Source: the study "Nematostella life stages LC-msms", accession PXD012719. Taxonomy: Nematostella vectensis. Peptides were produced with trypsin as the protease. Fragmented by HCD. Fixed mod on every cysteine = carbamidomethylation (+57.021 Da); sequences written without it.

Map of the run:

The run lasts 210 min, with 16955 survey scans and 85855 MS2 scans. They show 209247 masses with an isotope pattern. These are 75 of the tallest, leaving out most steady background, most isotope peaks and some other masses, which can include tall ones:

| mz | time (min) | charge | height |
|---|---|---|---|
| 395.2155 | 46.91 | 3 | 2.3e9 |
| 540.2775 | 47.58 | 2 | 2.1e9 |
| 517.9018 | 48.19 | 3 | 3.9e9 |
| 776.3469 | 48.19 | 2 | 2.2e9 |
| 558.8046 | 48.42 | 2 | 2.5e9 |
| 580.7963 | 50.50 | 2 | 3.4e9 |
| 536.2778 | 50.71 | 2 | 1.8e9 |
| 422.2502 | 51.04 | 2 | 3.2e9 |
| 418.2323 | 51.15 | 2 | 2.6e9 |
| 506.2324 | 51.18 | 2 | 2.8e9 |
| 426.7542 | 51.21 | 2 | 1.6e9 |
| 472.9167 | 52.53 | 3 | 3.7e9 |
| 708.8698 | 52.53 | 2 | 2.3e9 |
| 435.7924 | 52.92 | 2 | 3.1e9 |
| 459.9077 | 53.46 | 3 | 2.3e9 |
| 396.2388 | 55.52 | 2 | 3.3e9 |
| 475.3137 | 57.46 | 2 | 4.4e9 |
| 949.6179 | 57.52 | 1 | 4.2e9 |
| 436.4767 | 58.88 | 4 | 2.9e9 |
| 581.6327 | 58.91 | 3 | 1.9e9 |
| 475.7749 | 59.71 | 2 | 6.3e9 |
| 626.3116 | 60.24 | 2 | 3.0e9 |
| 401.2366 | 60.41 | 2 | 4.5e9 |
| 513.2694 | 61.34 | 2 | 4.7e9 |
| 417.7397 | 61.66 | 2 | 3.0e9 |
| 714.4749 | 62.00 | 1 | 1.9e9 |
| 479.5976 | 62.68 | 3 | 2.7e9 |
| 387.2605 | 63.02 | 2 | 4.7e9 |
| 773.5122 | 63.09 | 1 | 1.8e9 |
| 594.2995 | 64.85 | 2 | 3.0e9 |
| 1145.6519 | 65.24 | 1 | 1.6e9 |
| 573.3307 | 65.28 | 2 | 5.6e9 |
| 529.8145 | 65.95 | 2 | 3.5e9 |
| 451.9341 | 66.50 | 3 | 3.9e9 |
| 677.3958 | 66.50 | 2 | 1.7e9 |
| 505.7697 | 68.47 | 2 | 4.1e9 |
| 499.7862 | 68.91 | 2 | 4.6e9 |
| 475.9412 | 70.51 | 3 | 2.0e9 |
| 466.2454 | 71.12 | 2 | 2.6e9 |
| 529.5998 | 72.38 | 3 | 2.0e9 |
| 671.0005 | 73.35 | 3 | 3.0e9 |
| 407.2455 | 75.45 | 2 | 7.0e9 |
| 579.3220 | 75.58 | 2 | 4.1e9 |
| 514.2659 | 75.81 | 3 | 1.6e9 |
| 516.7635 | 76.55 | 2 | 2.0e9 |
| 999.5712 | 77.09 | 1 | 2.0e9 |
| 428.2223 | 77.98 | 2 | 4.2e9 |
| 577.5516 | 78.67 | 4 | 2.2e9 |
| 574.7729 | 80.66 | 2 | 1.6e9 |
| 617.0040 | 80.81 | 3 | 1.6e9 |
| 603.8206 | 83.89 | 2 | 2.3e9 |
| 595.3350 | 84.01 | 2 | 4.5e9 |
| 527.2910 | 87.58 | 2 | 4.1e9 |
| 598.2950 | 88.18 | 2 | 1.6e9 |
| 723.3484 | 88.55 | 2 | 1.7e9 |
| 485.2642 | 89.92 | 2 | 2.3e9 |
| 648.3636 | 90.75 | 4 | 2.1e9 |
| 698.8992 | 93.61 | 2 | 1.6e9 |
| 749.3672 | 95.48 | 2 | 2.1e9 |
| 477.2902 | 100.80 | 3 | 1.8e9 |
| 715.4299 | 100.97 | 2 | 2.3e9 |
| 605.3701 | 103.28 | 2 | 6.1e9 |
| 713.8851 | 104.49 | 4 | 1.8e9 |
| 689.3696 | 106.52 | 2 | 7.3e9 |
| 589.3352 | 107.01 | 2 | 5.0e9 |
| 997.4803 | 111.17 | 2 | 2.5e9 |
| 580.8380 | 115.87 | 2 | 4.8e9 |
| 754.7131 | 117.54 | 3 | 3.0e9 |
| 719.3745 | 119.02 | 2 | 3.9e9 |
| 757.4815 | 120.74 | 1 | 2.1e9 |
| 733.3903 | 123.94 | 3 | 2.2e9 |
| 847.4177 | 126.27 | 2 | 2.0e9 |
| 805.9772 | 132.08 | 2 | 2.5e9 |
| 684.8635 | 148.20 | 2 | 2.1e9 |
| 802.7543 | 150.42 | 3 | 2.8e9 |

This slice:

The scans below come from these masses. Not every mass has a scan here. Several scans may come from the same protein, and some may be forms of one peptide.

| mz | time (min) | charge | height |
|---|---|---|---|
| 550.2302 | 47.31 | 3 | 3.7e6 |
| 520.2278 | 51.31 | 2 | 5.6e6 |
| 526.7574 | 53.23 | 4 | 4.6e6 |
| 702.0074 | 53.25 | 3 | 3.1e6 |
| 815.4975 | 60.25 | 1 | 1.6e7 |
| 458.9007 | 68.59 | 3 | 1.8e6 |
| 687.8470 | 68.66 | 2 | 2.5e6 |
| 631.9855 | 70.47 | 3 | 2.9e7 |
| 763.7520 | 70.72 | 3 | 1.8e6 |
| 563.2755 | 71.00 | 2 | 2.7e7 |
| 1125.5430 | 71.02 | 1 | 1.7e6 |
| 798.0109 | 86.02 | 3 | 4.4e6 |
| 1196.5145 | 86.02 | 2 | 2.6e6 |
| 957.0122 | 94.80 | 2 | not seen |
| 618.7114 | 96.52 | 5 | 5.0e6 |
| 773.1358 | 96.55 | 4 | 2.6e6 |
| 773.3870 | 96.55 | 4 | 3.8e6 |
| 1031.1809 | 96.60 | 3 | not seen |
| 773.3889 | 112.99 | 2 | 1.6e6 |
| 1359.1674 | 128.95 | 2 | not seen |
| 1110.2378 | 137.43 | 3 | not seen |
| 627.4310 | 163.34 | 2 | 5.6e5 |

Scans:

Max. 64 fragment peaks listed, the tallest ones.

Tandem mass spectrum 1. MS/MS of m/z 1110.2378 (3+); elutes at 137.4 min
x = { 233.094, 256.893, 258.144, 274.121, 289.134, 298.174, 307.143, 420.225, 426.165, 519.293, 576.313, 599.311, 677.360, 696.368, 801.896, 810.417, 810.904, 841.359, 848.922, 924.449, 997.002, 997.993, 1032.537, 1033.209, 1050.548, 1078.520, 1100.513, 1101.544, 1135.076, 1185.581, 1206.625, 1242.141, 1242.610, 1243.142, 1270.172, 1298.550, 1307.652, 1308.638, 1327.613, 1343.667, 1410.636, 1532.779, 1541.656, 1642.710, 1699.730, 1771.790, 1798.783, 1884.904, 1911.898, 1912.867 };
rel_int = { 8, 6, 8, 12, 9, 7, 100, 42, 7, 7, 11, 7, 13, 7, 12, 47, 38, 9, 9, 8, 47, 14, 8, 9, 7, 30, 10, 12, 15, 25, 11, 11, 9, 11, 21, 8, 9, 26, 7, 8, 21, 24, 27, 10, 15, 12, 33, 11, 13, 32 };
Proposed peptide: TMPLSLAMLTIYPSLYPLHDISDEGALHTK selected as M+1
Conf.: high, 90%
Lower-ranked matches: n/a
Peak annotations:
233.094: b2
298.174: internal-PLS
576.313: internal-PLHDI
696.368: b7-H2O
997.002: y18++
1032.537: y28+++
1078.520: y19++
1135.076: y20++
1185.581: y11
1242.141: y22++
1307.652: y23++
1532.779: y14

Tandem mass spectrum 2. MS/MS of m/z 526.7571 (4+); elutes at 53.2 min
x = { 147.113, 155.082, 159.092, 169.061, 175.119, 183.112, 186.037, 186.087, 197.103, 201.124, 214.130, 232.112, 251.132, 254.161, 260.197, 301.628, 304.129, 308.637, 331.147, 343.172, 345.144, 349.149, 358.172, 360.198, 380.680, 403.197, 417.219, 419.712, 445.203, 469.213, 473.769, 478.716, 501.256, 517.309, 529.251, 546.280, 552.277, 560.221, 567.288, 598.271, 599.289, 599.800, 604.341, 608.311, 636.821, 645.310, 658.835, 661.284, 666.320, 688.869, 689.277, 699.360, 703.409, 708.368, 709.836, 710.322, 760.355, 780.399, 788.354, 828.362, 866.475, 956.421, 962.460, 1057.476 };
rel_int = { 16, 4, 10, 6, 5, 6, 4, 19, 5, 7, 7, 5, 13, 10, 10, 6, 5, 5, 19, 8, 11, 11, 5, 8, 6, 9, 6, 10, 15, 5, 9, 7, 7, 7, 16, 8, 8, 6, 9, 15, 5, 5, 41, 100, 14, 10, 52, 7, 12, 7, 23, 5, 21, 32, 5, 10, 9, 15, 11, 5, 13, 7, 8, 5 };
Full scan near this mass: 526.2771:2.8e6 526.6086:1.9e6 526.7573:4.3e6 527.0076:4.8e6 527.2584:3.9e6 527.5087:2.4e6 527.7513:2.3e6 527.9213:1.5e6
Proposed peptide: GREWCVTPRPTSCEQLK
Conf.: very high, 99%
Lower-ranked matches: n/a
Peak annotations:
147.113: y1
159.092: Imm-W
183.112: internal-VT-H2O
197.103: b2-NH3
201.124: internal-VT
214.130: b2
254.161: internal-PR
260.197: y2
343.172: b3
345.144: b5++
445.203: b7++
501.256: a4
529.251: b4
599.800: y10-NH3++
608.311: y10++
658.835: y11++
661.284: a5
689.277: b5
699.360: y12-H2O++
708.368: y12++
760.355: a6
788.354: b6
962.460: y8

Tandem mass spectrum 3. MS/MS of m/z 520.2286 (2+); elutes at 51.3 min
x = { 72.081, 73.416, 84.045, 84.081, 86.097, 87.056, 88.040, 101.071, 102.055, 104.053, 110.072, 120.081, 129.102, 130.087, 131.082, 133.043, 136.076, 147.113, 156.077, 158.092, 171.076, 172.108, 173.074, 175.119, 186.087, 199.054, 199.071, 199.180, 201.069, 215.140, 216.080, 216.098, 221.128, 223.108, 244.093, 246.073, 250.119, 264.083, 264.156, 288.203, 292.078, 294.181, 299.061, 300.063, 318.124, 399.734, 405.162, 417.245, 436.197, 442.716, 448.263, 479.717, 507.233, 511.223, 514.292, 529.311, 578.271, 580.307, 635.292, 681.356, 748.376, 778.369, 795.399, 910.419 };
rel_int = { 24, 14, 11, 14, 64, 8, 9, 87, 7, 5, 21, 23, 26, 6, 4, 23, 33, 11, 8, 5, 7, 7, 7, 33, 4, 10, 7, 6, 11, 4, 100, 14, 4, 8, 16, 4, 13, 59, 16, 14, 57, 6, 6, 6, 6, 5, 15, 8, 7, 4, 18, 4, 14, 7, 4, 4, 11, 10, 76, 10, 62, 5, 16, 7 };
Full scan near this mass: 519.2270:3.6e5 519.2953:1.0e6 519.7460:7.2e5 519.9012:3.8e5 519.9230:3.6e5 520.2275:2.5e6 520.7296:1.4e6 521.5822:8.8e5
Proposed peptide: CMLGAATCR
Conf.: very high, 99%
Lower-ranked matches: n/a
Peak annotations:
86.097: Imm-L/I
104.053: Imm-M
133.043: a1
158.092: y1-NH3
175.119: y1
264.083: a2
292.078: b2
318.124: y2-NH3
405.162: b3
436.197: y3
507.233: y4
511.223: precursor-H2O++
578.271: y5
635.292: y6
748.376: y7

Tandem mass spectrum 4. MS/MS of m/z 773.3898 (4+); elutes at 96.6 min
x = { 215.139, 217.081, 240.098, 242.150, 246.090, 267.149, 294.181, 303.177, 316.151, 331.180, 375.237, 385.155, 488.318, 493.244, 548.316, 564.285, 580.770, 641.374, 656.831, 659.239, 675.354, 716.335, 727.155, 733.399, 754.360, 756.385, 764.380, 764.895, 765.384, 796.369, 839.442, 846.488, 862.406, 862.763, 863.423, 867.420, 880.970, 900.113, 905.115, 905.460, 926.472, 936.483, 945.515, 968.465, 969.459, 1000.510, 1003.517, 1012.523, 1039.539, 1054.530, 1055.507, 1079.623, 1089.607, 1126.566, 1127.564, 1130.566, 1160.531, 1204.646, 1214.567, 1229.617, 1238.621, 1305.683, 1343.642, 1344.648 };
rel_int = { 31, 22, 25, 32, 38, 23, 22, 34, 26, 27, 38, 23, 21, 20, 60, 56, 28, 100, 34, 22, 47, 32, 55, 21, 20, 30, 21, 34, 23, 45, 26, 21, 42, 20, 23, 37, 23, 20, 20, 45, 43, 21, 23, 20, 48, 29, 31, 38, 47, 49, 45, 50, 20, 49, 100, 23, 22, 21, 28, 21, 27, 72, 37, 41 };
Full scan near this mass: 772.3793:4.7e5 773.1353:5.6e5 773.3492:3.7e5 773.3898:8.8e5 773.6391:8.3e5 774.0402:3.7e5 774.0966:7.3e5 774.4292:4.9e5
Proposed peptide: GMGIQQSQGWQQYMIHHPEPHVLLFK selected as M+1
Conf.: low, 55%
Lower-ranked matches: n/a
Peak annotations:
246.090: b3
294.181: y2
880.970: y14++
936.483: y15-NH3++
1000.510: y16-NH3++
1079.623: y9
1229.617: y20-NH3++

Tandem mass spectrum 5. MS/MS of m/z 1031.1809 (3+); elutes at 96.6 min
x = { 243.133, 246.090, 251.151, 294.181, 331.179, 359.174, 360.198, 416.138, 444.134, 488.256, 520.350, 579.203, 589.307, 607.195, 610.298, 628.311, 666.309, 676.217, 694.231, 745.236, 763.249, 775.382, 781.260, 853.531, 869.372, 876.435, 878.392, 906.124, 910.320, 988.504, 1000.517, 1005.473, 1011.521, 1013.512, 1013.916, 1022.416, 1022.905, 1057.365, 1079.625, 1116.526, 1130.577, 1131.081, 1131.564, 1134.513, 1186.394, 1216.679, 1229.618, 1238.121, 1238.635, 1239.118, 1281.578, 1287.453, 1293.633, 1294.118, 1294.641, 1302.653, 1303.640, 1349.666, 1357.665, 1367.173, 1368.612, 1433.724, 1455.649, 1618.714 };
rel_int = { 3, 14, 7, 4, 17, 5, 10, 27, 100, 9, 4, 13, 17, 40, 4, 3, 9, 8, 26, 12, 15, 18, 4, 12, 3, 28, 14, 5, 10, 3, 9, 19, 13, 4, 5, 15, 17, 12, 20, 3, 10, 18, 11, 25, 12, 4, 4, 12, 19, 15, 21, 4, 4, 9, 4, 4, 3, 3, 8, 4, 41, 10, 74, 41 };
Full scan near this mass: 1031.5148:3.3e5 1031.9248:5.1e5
Proposed peptide: GMGIQQSQGWQQYMIHHPEPHVLLFK selected as M+2
Conf.: moderate, 80%
Lower-ranked matches: GMGIQQ[Deamidated]SQGWQQYMIHHPEPHVLLFK selected as M+1 [very low, 5%]
Peak annotations (first sequence):
246.090: b3
294.181: y2
331.179: a4
359.174: b4
520.350: y4
853.531: y7
1000.517: y16-NH3++
1079.625: y9
1130.577: y18++
1131.081: y18++ isotope
1216.679: y10
1229.618: y20-NH3++
1238.121: y20++
1293.633: y21-NH3++
1357.665: y22-NH3++

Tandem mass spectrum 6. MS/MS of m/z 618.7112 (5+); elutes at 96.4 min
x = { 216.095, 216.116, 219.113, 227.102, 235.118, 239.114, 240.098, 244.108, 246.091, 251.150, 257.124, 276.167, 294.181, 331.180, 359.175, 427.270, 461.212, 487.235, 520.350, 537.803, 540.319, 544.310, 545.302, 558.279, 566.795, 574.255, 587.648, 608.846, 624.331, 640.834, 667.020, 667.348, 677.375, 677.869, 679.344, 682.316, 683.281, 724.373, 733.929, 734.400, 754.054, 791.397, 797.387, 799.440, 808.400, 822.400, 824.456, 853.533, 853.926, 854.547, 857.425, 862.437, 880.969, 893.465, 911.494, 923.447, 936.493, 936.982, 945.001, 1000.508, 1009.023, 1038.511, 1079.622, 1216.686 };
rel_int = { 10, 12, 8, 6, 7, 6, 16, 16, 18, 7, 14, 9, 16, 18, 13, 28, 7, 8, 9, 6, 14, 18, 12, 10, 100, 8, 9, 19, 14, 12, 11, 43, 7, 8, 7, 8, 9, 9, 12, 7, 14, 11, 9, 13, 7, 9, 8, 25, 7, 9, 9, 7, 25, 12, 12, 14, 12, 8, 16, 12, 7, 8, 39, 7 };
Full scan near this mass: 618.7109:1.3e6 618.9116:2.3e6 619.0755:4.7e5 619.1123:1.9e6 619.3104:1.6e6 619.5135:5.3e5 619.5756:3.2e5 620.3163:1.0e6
Proposed peptide: GMGIQQSQGWQQYMIHHPEPHVLLFK
Conf.: very high, 99%
Lower-ranked matches: n/a
Peak annotations:
246.091: b3
294.181: y2
331.180: a4
359.175: b4
427.270: y7++
461.212: internal-HPEP
487.235: b5
520.350: y4
540.319: y9++
587.648: y14+++
608.846: y10++
677.375: y11++
754.054: y18+++
799.440: y13++
853.533: y7
880.969: y14++
936.493: y15-NH3++
945.001: y15++
1000.508: y16-NH3++
1009.023: y16++
1079.622: y9
1216.686: y10

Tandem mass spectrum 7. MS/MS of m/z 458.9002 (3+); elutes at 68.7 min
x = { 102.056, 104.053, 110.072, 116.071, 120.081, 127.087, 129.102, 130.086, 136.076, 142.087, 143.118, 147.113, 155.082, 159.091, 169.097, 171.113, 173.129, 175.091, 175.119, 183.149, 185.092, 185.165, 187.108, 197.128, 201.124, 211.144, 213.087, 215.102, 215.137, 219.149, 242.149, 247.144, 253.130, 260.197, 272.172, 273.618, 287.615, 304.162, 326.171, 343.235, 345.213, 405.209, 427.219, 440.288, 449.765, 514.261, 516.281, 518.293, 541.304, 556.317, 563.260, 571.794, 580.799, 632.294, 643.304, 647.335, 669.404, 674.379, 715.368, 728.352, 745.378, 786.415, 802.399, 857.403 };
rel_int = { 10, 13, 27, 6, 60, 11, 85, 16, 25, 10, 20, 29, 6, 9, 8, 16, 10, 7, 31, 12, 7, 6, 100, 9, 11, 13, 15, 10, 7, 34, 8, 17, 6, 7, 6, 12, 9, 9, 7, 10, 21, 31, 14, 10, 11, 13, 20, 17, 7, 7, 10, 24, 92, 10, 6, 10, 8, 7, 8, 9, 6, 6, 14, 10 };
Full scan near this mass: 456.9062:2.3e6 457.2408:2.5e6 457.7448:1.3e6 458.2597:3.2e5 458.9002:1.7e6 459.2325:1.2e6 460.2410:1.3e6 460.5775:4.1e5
Proposed peptide: DVERLDELTER
Conf.: very high, 99%
Lower-ranked matches: n/a
Peak annotations:
102.056: Imm-E
175.119: y1
187.108: a2
215.102: b2
304.162: y2
405.209: y3
514.261: internal-ERLD
516.281: y8++
518.293: y4
571.794: y9-H2O++
580.799: y9++
647.335: y5
728.352: b6
857.403: b7

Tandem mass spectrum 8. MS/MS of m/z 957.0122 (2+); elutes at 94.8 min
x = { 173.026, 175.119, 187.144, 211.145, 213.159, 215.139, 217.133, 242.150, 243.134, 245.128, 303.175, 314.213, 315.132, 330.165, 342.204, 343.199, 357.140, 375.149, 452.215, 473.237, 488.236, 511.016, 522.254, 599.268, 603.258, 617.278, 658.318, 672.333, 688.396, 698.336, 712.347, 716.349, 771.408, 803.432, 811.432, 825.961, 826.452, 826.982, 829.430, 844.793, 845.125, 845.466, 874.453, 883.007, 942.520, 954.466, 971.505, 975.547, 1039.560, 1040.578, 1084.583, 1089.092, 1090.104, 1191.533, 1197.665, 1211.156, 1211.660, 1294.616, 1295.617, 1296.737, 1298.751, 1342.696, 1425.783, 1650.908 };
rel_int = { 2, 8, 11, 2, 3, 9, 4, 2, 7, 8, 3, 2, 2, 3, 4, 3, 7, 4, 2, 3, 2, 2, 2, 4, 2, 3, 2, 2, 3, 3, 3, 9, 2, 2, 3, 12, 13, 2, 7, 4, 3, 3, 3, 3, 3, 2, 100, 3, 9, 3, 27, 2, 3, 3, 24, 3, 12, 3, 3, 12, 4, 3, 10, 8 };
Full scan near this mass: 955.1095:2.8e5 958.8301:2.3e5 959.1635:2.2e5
Proposed peptide: ASSEIEVLLPGYTHLQR
Conf.: very high, 99%
Lower-ranked matches: n/a
Peak annotations:
175.119: y1
211.145: internal-LP
213.159: internal-VL
215.139: internal-EI-CO
242.150: internal-LQ
243.134: internal-EI
303.175: y2
330.165: internal-SEI
342.204: internal-IEV
357.140: b4-H2O
375.149: b4
488.236: b5
599.268: b6-H2O
617.278: b6
698.336: b7-H2O
716.349: b7
811.432: b8-H2O
825.961: y14-NH3++
829.430: b8
874.453: y7
942.520: b9
954.466: y8-NH3
971.505: y8
1039.560: b10
1084.583: y9
1197.665: y10
1296.737: y11
1342.696: b13-H2O
1425.783: y12
1650.908: y14-NH3

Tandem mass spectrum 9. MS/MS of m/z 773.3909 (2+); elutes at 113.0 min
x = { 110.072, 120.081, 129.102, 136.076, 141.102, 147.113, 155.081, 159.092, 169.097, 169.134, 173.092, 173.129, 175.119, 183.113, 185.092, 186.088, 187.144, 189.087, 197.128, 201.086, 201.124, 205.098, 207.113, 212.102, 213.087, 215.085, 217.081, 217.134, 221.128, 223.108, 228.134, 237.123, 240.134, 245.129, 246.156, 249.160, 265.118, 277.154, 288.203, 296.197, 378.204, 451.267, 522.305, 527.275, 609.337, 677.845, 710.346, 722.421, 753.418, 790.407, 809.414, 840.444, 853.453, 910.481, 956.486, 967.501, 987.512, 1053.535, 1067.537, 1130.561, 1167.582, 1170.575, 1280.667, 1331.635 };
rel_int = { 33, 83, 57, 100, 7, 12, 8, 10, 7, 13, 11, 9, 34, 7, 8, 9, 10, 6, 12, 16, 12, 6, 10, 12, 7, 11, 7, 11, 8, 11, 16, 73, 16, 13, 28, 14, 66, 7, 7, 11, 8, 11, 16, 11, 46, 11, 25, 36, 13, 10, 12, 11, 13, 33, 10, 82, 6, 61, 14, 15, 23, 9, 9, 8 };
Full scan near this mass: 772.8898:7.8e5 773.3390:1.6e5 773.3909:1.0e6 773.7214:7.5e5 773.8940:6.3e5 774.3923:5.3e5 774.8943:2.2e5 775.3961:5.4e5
Proposed peptide: TYINPFVTFTDAR selected as M+1
Conf.: very high, 99%
Lower-ranked matches: n/a
Peak annotations:
120.081: Imm-F
136.076: Imm-Y
173.129: internal-VT-CO
175.119: y1
183.113: internal-VT-H2O
189.087: internal-TD-CO
201.124: internal-VT
212.102: internal-NP
217.081: internal-TD
217.134: internal-PF-CO
228.134: internal-IN
237.123: a2
245.129: internal-PF
246.156: y2
249.160: internal-YI-CO
265.118: b2
277.154: internal-YI
378.204: b3
527.275: y9++
710.346: y6
809.414: y7
956.486: y8
1053.535: y9
1167.582: y10
1280.667: y11

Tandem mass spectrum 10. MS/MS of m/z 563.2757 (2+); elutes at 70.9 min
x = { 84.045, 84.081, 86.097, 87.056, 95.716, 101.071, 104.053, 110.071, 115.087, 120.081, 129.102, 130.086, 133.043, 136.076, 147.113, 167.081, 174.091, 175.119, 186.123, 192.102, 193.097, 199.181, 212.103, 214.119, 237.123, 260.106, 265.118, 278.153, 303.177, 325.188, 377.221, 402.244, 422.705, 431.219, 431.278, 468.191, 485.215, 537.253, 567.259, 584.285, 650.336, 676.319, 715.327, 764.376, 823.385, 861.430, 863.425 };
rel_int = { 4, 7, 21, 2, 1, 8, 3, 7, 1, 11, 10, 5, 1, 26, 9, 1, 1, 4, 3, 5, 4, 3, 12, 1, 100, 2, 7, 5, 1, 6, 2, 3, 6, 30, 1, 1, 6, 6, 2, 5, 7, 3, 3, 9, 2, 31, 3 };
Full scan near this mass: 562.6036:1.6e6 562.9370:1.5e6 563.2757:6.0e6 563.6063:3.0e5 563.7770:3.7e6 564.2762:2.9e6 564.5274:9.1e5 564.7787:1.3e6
Proposed peptide: TYPNICVMK
Conf.: very high, 99%
Lower-ranked matches: n/a
Peak annotations:
84.081: Imm-K-NH3
86.097: Imm-L/I
87.056: Imm-N
104.053: Imm-M
129.102: y1-H2O
130.086: y1-NH3
133.043: Imm-C(cam)
136.076: Imm-Y
147.113: y1
212.103: internal-PN
237.123: a2
260.106: internal-CV
265.118: b2
278.153: y2
325.188: internal-PNI
377.221: y3
422.705: y7-NH3++
431.219: y7++
485.215: internal-PNIC
537.253: y4
584.285: internal-PNICV
650.336: y5
715.327: internal-PNICVM
764.376: y6
861.430: y7

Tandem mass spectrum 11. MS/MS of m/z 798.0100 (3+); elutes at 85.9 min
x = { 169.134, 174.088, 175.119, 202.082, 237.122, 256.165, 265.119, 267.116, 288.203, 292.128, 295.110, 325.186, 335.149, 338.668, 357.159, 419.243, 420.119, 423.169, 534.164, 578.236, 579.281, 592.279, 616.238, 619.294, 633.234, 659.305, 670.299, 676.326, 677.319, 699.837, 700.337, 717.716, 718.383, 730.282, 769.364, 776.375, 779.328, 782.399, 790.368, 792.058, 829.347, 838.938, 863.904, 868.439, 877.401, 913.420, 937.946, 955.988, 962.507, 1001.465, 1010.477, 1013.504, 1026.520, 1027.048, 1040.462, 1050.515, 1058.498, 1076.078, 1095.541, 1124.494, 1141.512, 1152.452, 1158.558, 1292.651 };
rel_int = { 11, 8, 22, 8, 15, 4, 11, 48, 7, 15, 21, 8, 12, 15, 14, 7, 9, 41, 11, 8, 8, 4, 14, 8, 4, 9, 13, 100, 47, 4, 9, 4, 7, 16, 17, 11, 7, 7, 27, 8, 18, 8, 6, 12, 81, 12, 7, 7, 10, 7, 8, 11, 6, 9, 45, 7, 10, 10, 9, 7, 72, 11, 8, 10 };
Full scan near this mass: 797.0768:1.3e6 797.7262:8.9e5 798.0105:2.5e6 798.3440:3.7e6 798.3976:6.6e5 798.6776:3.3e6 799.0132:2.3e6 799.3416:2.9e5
Proposed peptide: MYQPVCGSDNVTYSNPCMLR
Conf.: very high, 99%
Lower-ranked matches: n/a
Peak annotations:
174.088: internal-SN-CO
175.119: y1
202.082: internal-SN
237.122: internal-TY-CO
265.119: internal-TY
267.116: a2
288.203: y2
292.128: internal-YQ
295.110: b2
325.186: internal-QPV
338.668: y5++
357.159: internal-PVC
419.243: y3
420.119: internal-CGSD
423.169: b3
579.281: y4
616.238: internal-PVCGSD
619.294: b5
659.305: y5-NH3
676.326: y5
779.328: b6
790.368: y6
877.401: y7
1040.462: y8
1124.494: y9-NH3
1141.512: y9
1152.452: b10

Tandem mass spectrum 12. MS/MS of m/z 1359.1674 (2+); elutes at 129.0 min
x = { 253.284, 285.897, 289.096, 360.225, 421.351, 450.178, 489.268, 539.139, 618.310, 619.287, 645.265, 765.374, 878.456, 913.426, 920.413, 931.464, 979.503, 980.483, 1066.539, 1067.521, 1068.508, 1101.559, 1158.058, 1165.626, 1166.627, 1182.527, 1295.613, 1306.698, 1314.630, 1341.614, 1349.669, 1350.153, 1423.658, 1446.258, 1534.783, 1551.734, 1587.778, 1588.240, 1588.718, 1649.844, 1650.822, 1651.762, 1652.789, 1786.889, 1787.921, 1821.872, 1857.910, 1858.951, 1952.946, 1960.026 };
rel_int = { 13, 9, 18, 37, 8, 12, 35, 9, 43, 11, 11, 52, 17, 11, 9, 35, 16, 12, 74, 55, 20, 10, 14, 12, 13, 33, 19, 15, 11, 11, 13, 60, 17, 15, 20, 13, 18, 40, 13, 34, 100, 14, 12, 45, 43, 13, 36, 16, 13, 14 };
Proposed peptide: GCALNELTAHDLQQVSTLFEENVK selected as M+1
Conf.: very high, 99%
Lower-ranked matches: n/a
Peak annotations:
289.096: b3
360.225: y3
489.268: y4
618.310: y5
645.265: b6
765.374: y6
878.456: y7
913.426: b9-NH3
979.503: y8
1066.539: y9
1158.058: y20++
1165.626: y10
1166.627: y10 isotope
1182.527: b11
1295.613: b12
1349.669: precursor-H2O++
1350.153: precursor-NH3++
1423.658: b13
1534.783: y13
1551.734: b14
1649.844: y14
1650.822: b15
1786.889: y15
1821.872: b17-NH3
1857.910: y16

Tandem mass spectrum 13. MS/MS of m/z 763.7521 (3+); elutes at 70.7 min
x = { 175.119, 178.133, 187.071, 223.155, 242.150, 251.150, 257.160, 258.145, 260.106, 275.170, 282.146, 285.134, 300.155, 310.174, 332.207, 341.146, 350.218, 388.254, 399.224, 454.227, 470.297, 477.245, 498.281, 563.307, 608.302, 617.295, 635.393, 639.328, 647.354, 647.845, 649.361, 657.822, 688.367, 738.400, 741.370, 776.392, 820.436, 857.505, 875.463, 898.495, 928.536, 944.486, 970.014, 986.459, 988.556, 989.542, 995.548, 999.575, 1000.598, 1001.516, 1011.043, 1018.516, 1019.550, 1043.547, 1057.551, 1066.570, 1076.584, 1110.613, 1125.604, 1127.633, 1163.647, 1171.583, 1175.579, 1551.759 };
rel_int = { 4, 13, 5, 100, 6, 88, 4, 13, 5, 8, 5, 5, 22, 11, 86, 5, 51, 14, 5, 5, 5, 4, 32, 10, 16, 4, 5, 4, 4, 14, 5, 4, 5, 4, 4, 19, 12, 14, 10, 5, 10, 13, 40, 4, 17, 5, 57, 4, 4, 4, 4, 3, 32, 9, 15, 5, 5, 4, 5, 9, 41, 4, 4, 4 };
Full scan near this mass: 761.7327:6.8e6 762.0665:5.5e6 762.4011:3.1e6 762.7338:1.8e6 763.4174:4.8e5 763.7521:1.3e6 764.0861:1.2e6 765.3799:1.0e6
Proposed peptide: HIVPTTPIEHPAPPLNADLQK selected as M+1
Conf.: very high, 99%
Lower-ranked matches: n/a
Peak annotations:
187.071: internal-AD
223.155: a2
242.150: internal-LQ
251.150: b2
257.160: y2-H2O
258.145: y2-NH3
275.170: y2
282.146: internal-PTT-H2O
300.155: internal-PTT
332.207: b3-H2O
350.218: b3
388.254: y3
399.224: internal-VPTT
477.245: internal-PIEH
498.281: y9++
563.307: b10++
608.302: internal-PPLNAD
647.354: b12++
649.361: b6
688.367: y6
820.436: y15++
898.495: y8
970.014: y18++
988.556: b9
995.548: y9
1011.043: y19-NH3++
1019.550: y19++
1066.570: y10
1125.604: b10
1163.647: y11

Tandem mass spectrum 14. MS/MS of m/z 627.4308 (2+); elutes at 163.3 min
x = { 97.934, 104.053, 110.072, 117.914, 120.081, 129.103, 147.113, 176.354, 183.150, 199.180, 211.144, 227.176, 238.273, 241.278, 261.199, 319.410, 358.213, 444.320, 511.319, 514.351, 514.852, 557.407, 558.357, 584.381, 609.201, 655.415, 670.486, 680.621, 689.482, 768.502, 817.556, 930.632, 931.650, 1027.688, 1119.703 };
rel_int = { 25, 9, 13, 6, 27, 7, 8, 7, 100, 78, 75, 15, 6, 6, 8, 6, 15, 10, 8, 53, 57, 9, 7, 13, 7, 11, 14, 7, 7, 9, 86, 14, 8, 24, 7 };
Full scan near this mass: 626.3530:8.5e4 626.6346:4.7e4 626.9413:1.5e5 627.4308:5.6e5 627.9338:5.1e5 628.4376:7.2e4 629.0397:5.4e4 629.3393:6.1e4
Proposed peptide: LLPLFILALLK
Conf.: very high, 99%
Lower-ranked matches: n/a
Peak annotations:
120.081: Imm-F
129.103: y1-H2O
147.113: y1
183.150: internal-LP-CO
199.180: a2
211.144: internal-LP
227.176: b2
358.213: internal-PLF
444.320: y4
514.351: y9++
514.852: y9++ isotope
557.407: y5
584.381: b5
655.415: internal-PLFILA
670.486: y6
817.556: y7
930.632: y8
1027.688: y9

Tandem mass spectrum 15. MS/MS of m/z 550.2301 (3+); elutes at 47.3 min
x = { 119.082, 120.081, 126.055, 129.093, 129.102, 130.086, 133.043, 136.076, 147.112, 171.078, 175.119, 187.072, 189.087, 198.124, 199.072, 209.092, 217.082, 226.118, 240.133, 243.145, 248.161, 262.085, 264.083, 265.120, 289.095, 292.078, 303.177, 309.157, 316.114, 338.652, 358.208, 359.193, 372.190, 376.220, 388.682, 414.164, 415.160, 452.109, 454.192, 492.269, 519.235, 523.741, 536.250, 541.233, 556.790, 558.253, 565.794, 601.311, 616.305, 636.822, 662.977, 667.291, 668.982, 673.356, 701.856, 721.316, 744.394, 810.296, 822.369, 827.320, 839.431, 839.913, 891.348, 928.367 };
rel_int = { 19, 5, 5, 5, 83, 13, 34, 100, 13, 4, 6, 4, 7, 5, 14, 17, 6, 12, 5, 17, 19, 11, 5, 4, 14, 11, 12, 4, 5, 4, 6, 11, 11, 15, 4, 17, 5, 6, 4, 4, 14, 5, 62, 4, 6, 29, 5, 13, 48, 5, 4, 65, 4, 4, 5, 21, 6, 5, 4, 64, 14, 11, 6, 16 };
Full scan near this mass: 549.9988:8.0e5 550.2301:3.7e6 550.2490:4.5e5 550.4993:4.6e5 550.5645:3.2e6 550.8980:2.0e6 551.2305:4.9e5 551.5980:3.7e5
Proposed peptide: NKEGEYTCMCQTK
Conf.: very high, 99%
Lower-ranked matches: n/a
Peak annotations:
129.102: y1-H2O
130.086: y1-NH3
133.043: Imm-C(cam)
136.076: Imm-Y
147.112: y1
187.072: internal-EG
226.118: b2-NH3
243.145: b2
248.161: y2
262.085: internal-TC
264.083: internal-CM-CO
265.120: internal-YT
289.095: internal-CQ
292.078: internal-CM
316.114: internal-EGE
358.208: y3-H2O
359.193: y3-NH3
372.190: b3
376.220: y3
414.164: y6++
452.109: internal-CMC
536.250: y4
541.233: b5-NH3
558.253: b5
667.291: y5
721.316: b6
810.296: y6-NH3
822.369: b7
827.320: y6
928.367: y7

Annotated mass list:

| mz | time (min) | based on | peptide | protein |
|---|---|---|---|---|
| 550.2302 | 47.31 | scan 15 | NKEGEYTCMCQTK | Kazal-like domain-containing protein (A7S1Y8) |
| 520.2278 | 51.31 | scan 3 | CMLGAATCR | Kazal-like domain-containing protein (A7S1Y8) |
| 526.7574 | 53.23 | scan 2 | GREWCVTPRPTSCEQLK | Kazal-like domain-containing protein (A7S1Y8) |
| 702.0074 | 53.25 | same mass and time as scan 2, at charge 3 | GREWCVTPRPTSCEQLK | Kazal-like domain-containing protein (A7S1Y8) |
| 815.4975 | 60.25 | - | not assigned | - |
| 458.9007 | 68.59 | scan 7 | DVERLDELTER | Argininosuccinate lyase (A7SM51) |
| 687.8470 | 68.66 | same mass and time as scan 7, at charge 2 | DVERLDELTER | Argininosuccinate lyase (A7SM51) |
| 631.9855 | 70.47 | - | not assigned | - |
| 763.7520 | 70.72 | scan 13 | HIVPTTPIEHPAPPLNADLQK selected as M+1 | Protein transport protein SEC24 (A7T276) |
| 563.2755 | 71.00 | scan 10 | TYPNICVMK | Kazal-like domain-containing protein (A7S1Y8) |
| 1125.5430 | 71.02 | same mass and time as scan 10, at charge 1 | TYPNICVMK | Kazal-like domain-containing protein (A7S1Y8) |
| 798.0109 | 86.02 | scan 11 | MYQPVCGSDNVTYSNPCMLR | Kazal-like domain-containing protein (A7S1Y8) |
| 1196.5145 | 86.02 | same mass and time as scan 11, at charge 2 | MYQPVCGSDNVTYSNPCMLR | Kazal-like domain-containing protein (A7S1Y8) |
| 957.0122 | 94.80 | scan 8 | ASSEIEVLLPGYTHLQR | Argininosuccinate lyase (A7SM51) |
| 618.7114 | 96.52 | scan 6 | GMGIQQSQGWQQYMIHHPEPHVLLFK | Cyclin-dependent kinases regulatory subunit (A7RSA5) |
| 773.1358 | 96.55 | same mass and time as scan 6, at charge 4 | GMGIQQSQGWQQYMIHHPEPHVLLFK | Cyclin-dependent kinases regulatory subunit (A7RSA5) |
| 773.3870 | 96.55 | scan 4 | GMGIQQSQGWQQYMIHHPEPHVLLFK selected as M+1 (uncertain) | Cyclin-dependent kinases regulatory subunit (A7RSA5), if the peptide is right |
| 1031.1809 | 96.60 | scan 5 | GMGIQQSQGWQQYMIHHPEPHVLLFK selected as M+2 (uncertain) | Cyclin-dependent kinases regulatory subunit (A7RSA5) |
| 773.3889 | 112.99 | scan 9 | TYINPFVTFTDAR selected as M+1 | Protein transport protein SEC24 (A7T276) |
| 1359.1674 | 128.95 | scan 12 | GCALNELTAHDLQQVSTLFEENVK selected as M+1 | Argininosuccinate lyase (A7SM51) |
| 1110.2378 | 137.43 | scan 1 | TMPLSLAMLTIYPSLYPLHDISDEGALHTK selected as M+1 | Protein transport protein SEC24 (A7T276) |
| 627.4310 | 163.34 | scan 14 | LLPLFILALLK | Protein transport protein SEC24 (A7T276) |

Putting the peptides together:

- Scans 1, 9, 13 and 14: 4 peptides of Protein transport protein SEC24 (NEMVEDRAFT_v1g142809, A7T276). These scans cover residues 14-34, 92-104, 556-566 and 590-619 of its 714 residues.
- Scans 2, 3, 10, 11 and 15: 5 peptides of Kazal-like domain-containing protein (NEMVEDRAFT_v1g205537, A7S1Y8). These scans cover residues 102-110, 288-307, 402-418, 480-492 and 506-514 of its 541 residues.
- Scans 7, 8 and 12: 3 peptides of Argininosuccinate lyase (NEMVEDRAFT_v1g172052, A7SM51). These scans cover residues 130-146, 166-176 and 385-408 of its 447 residues.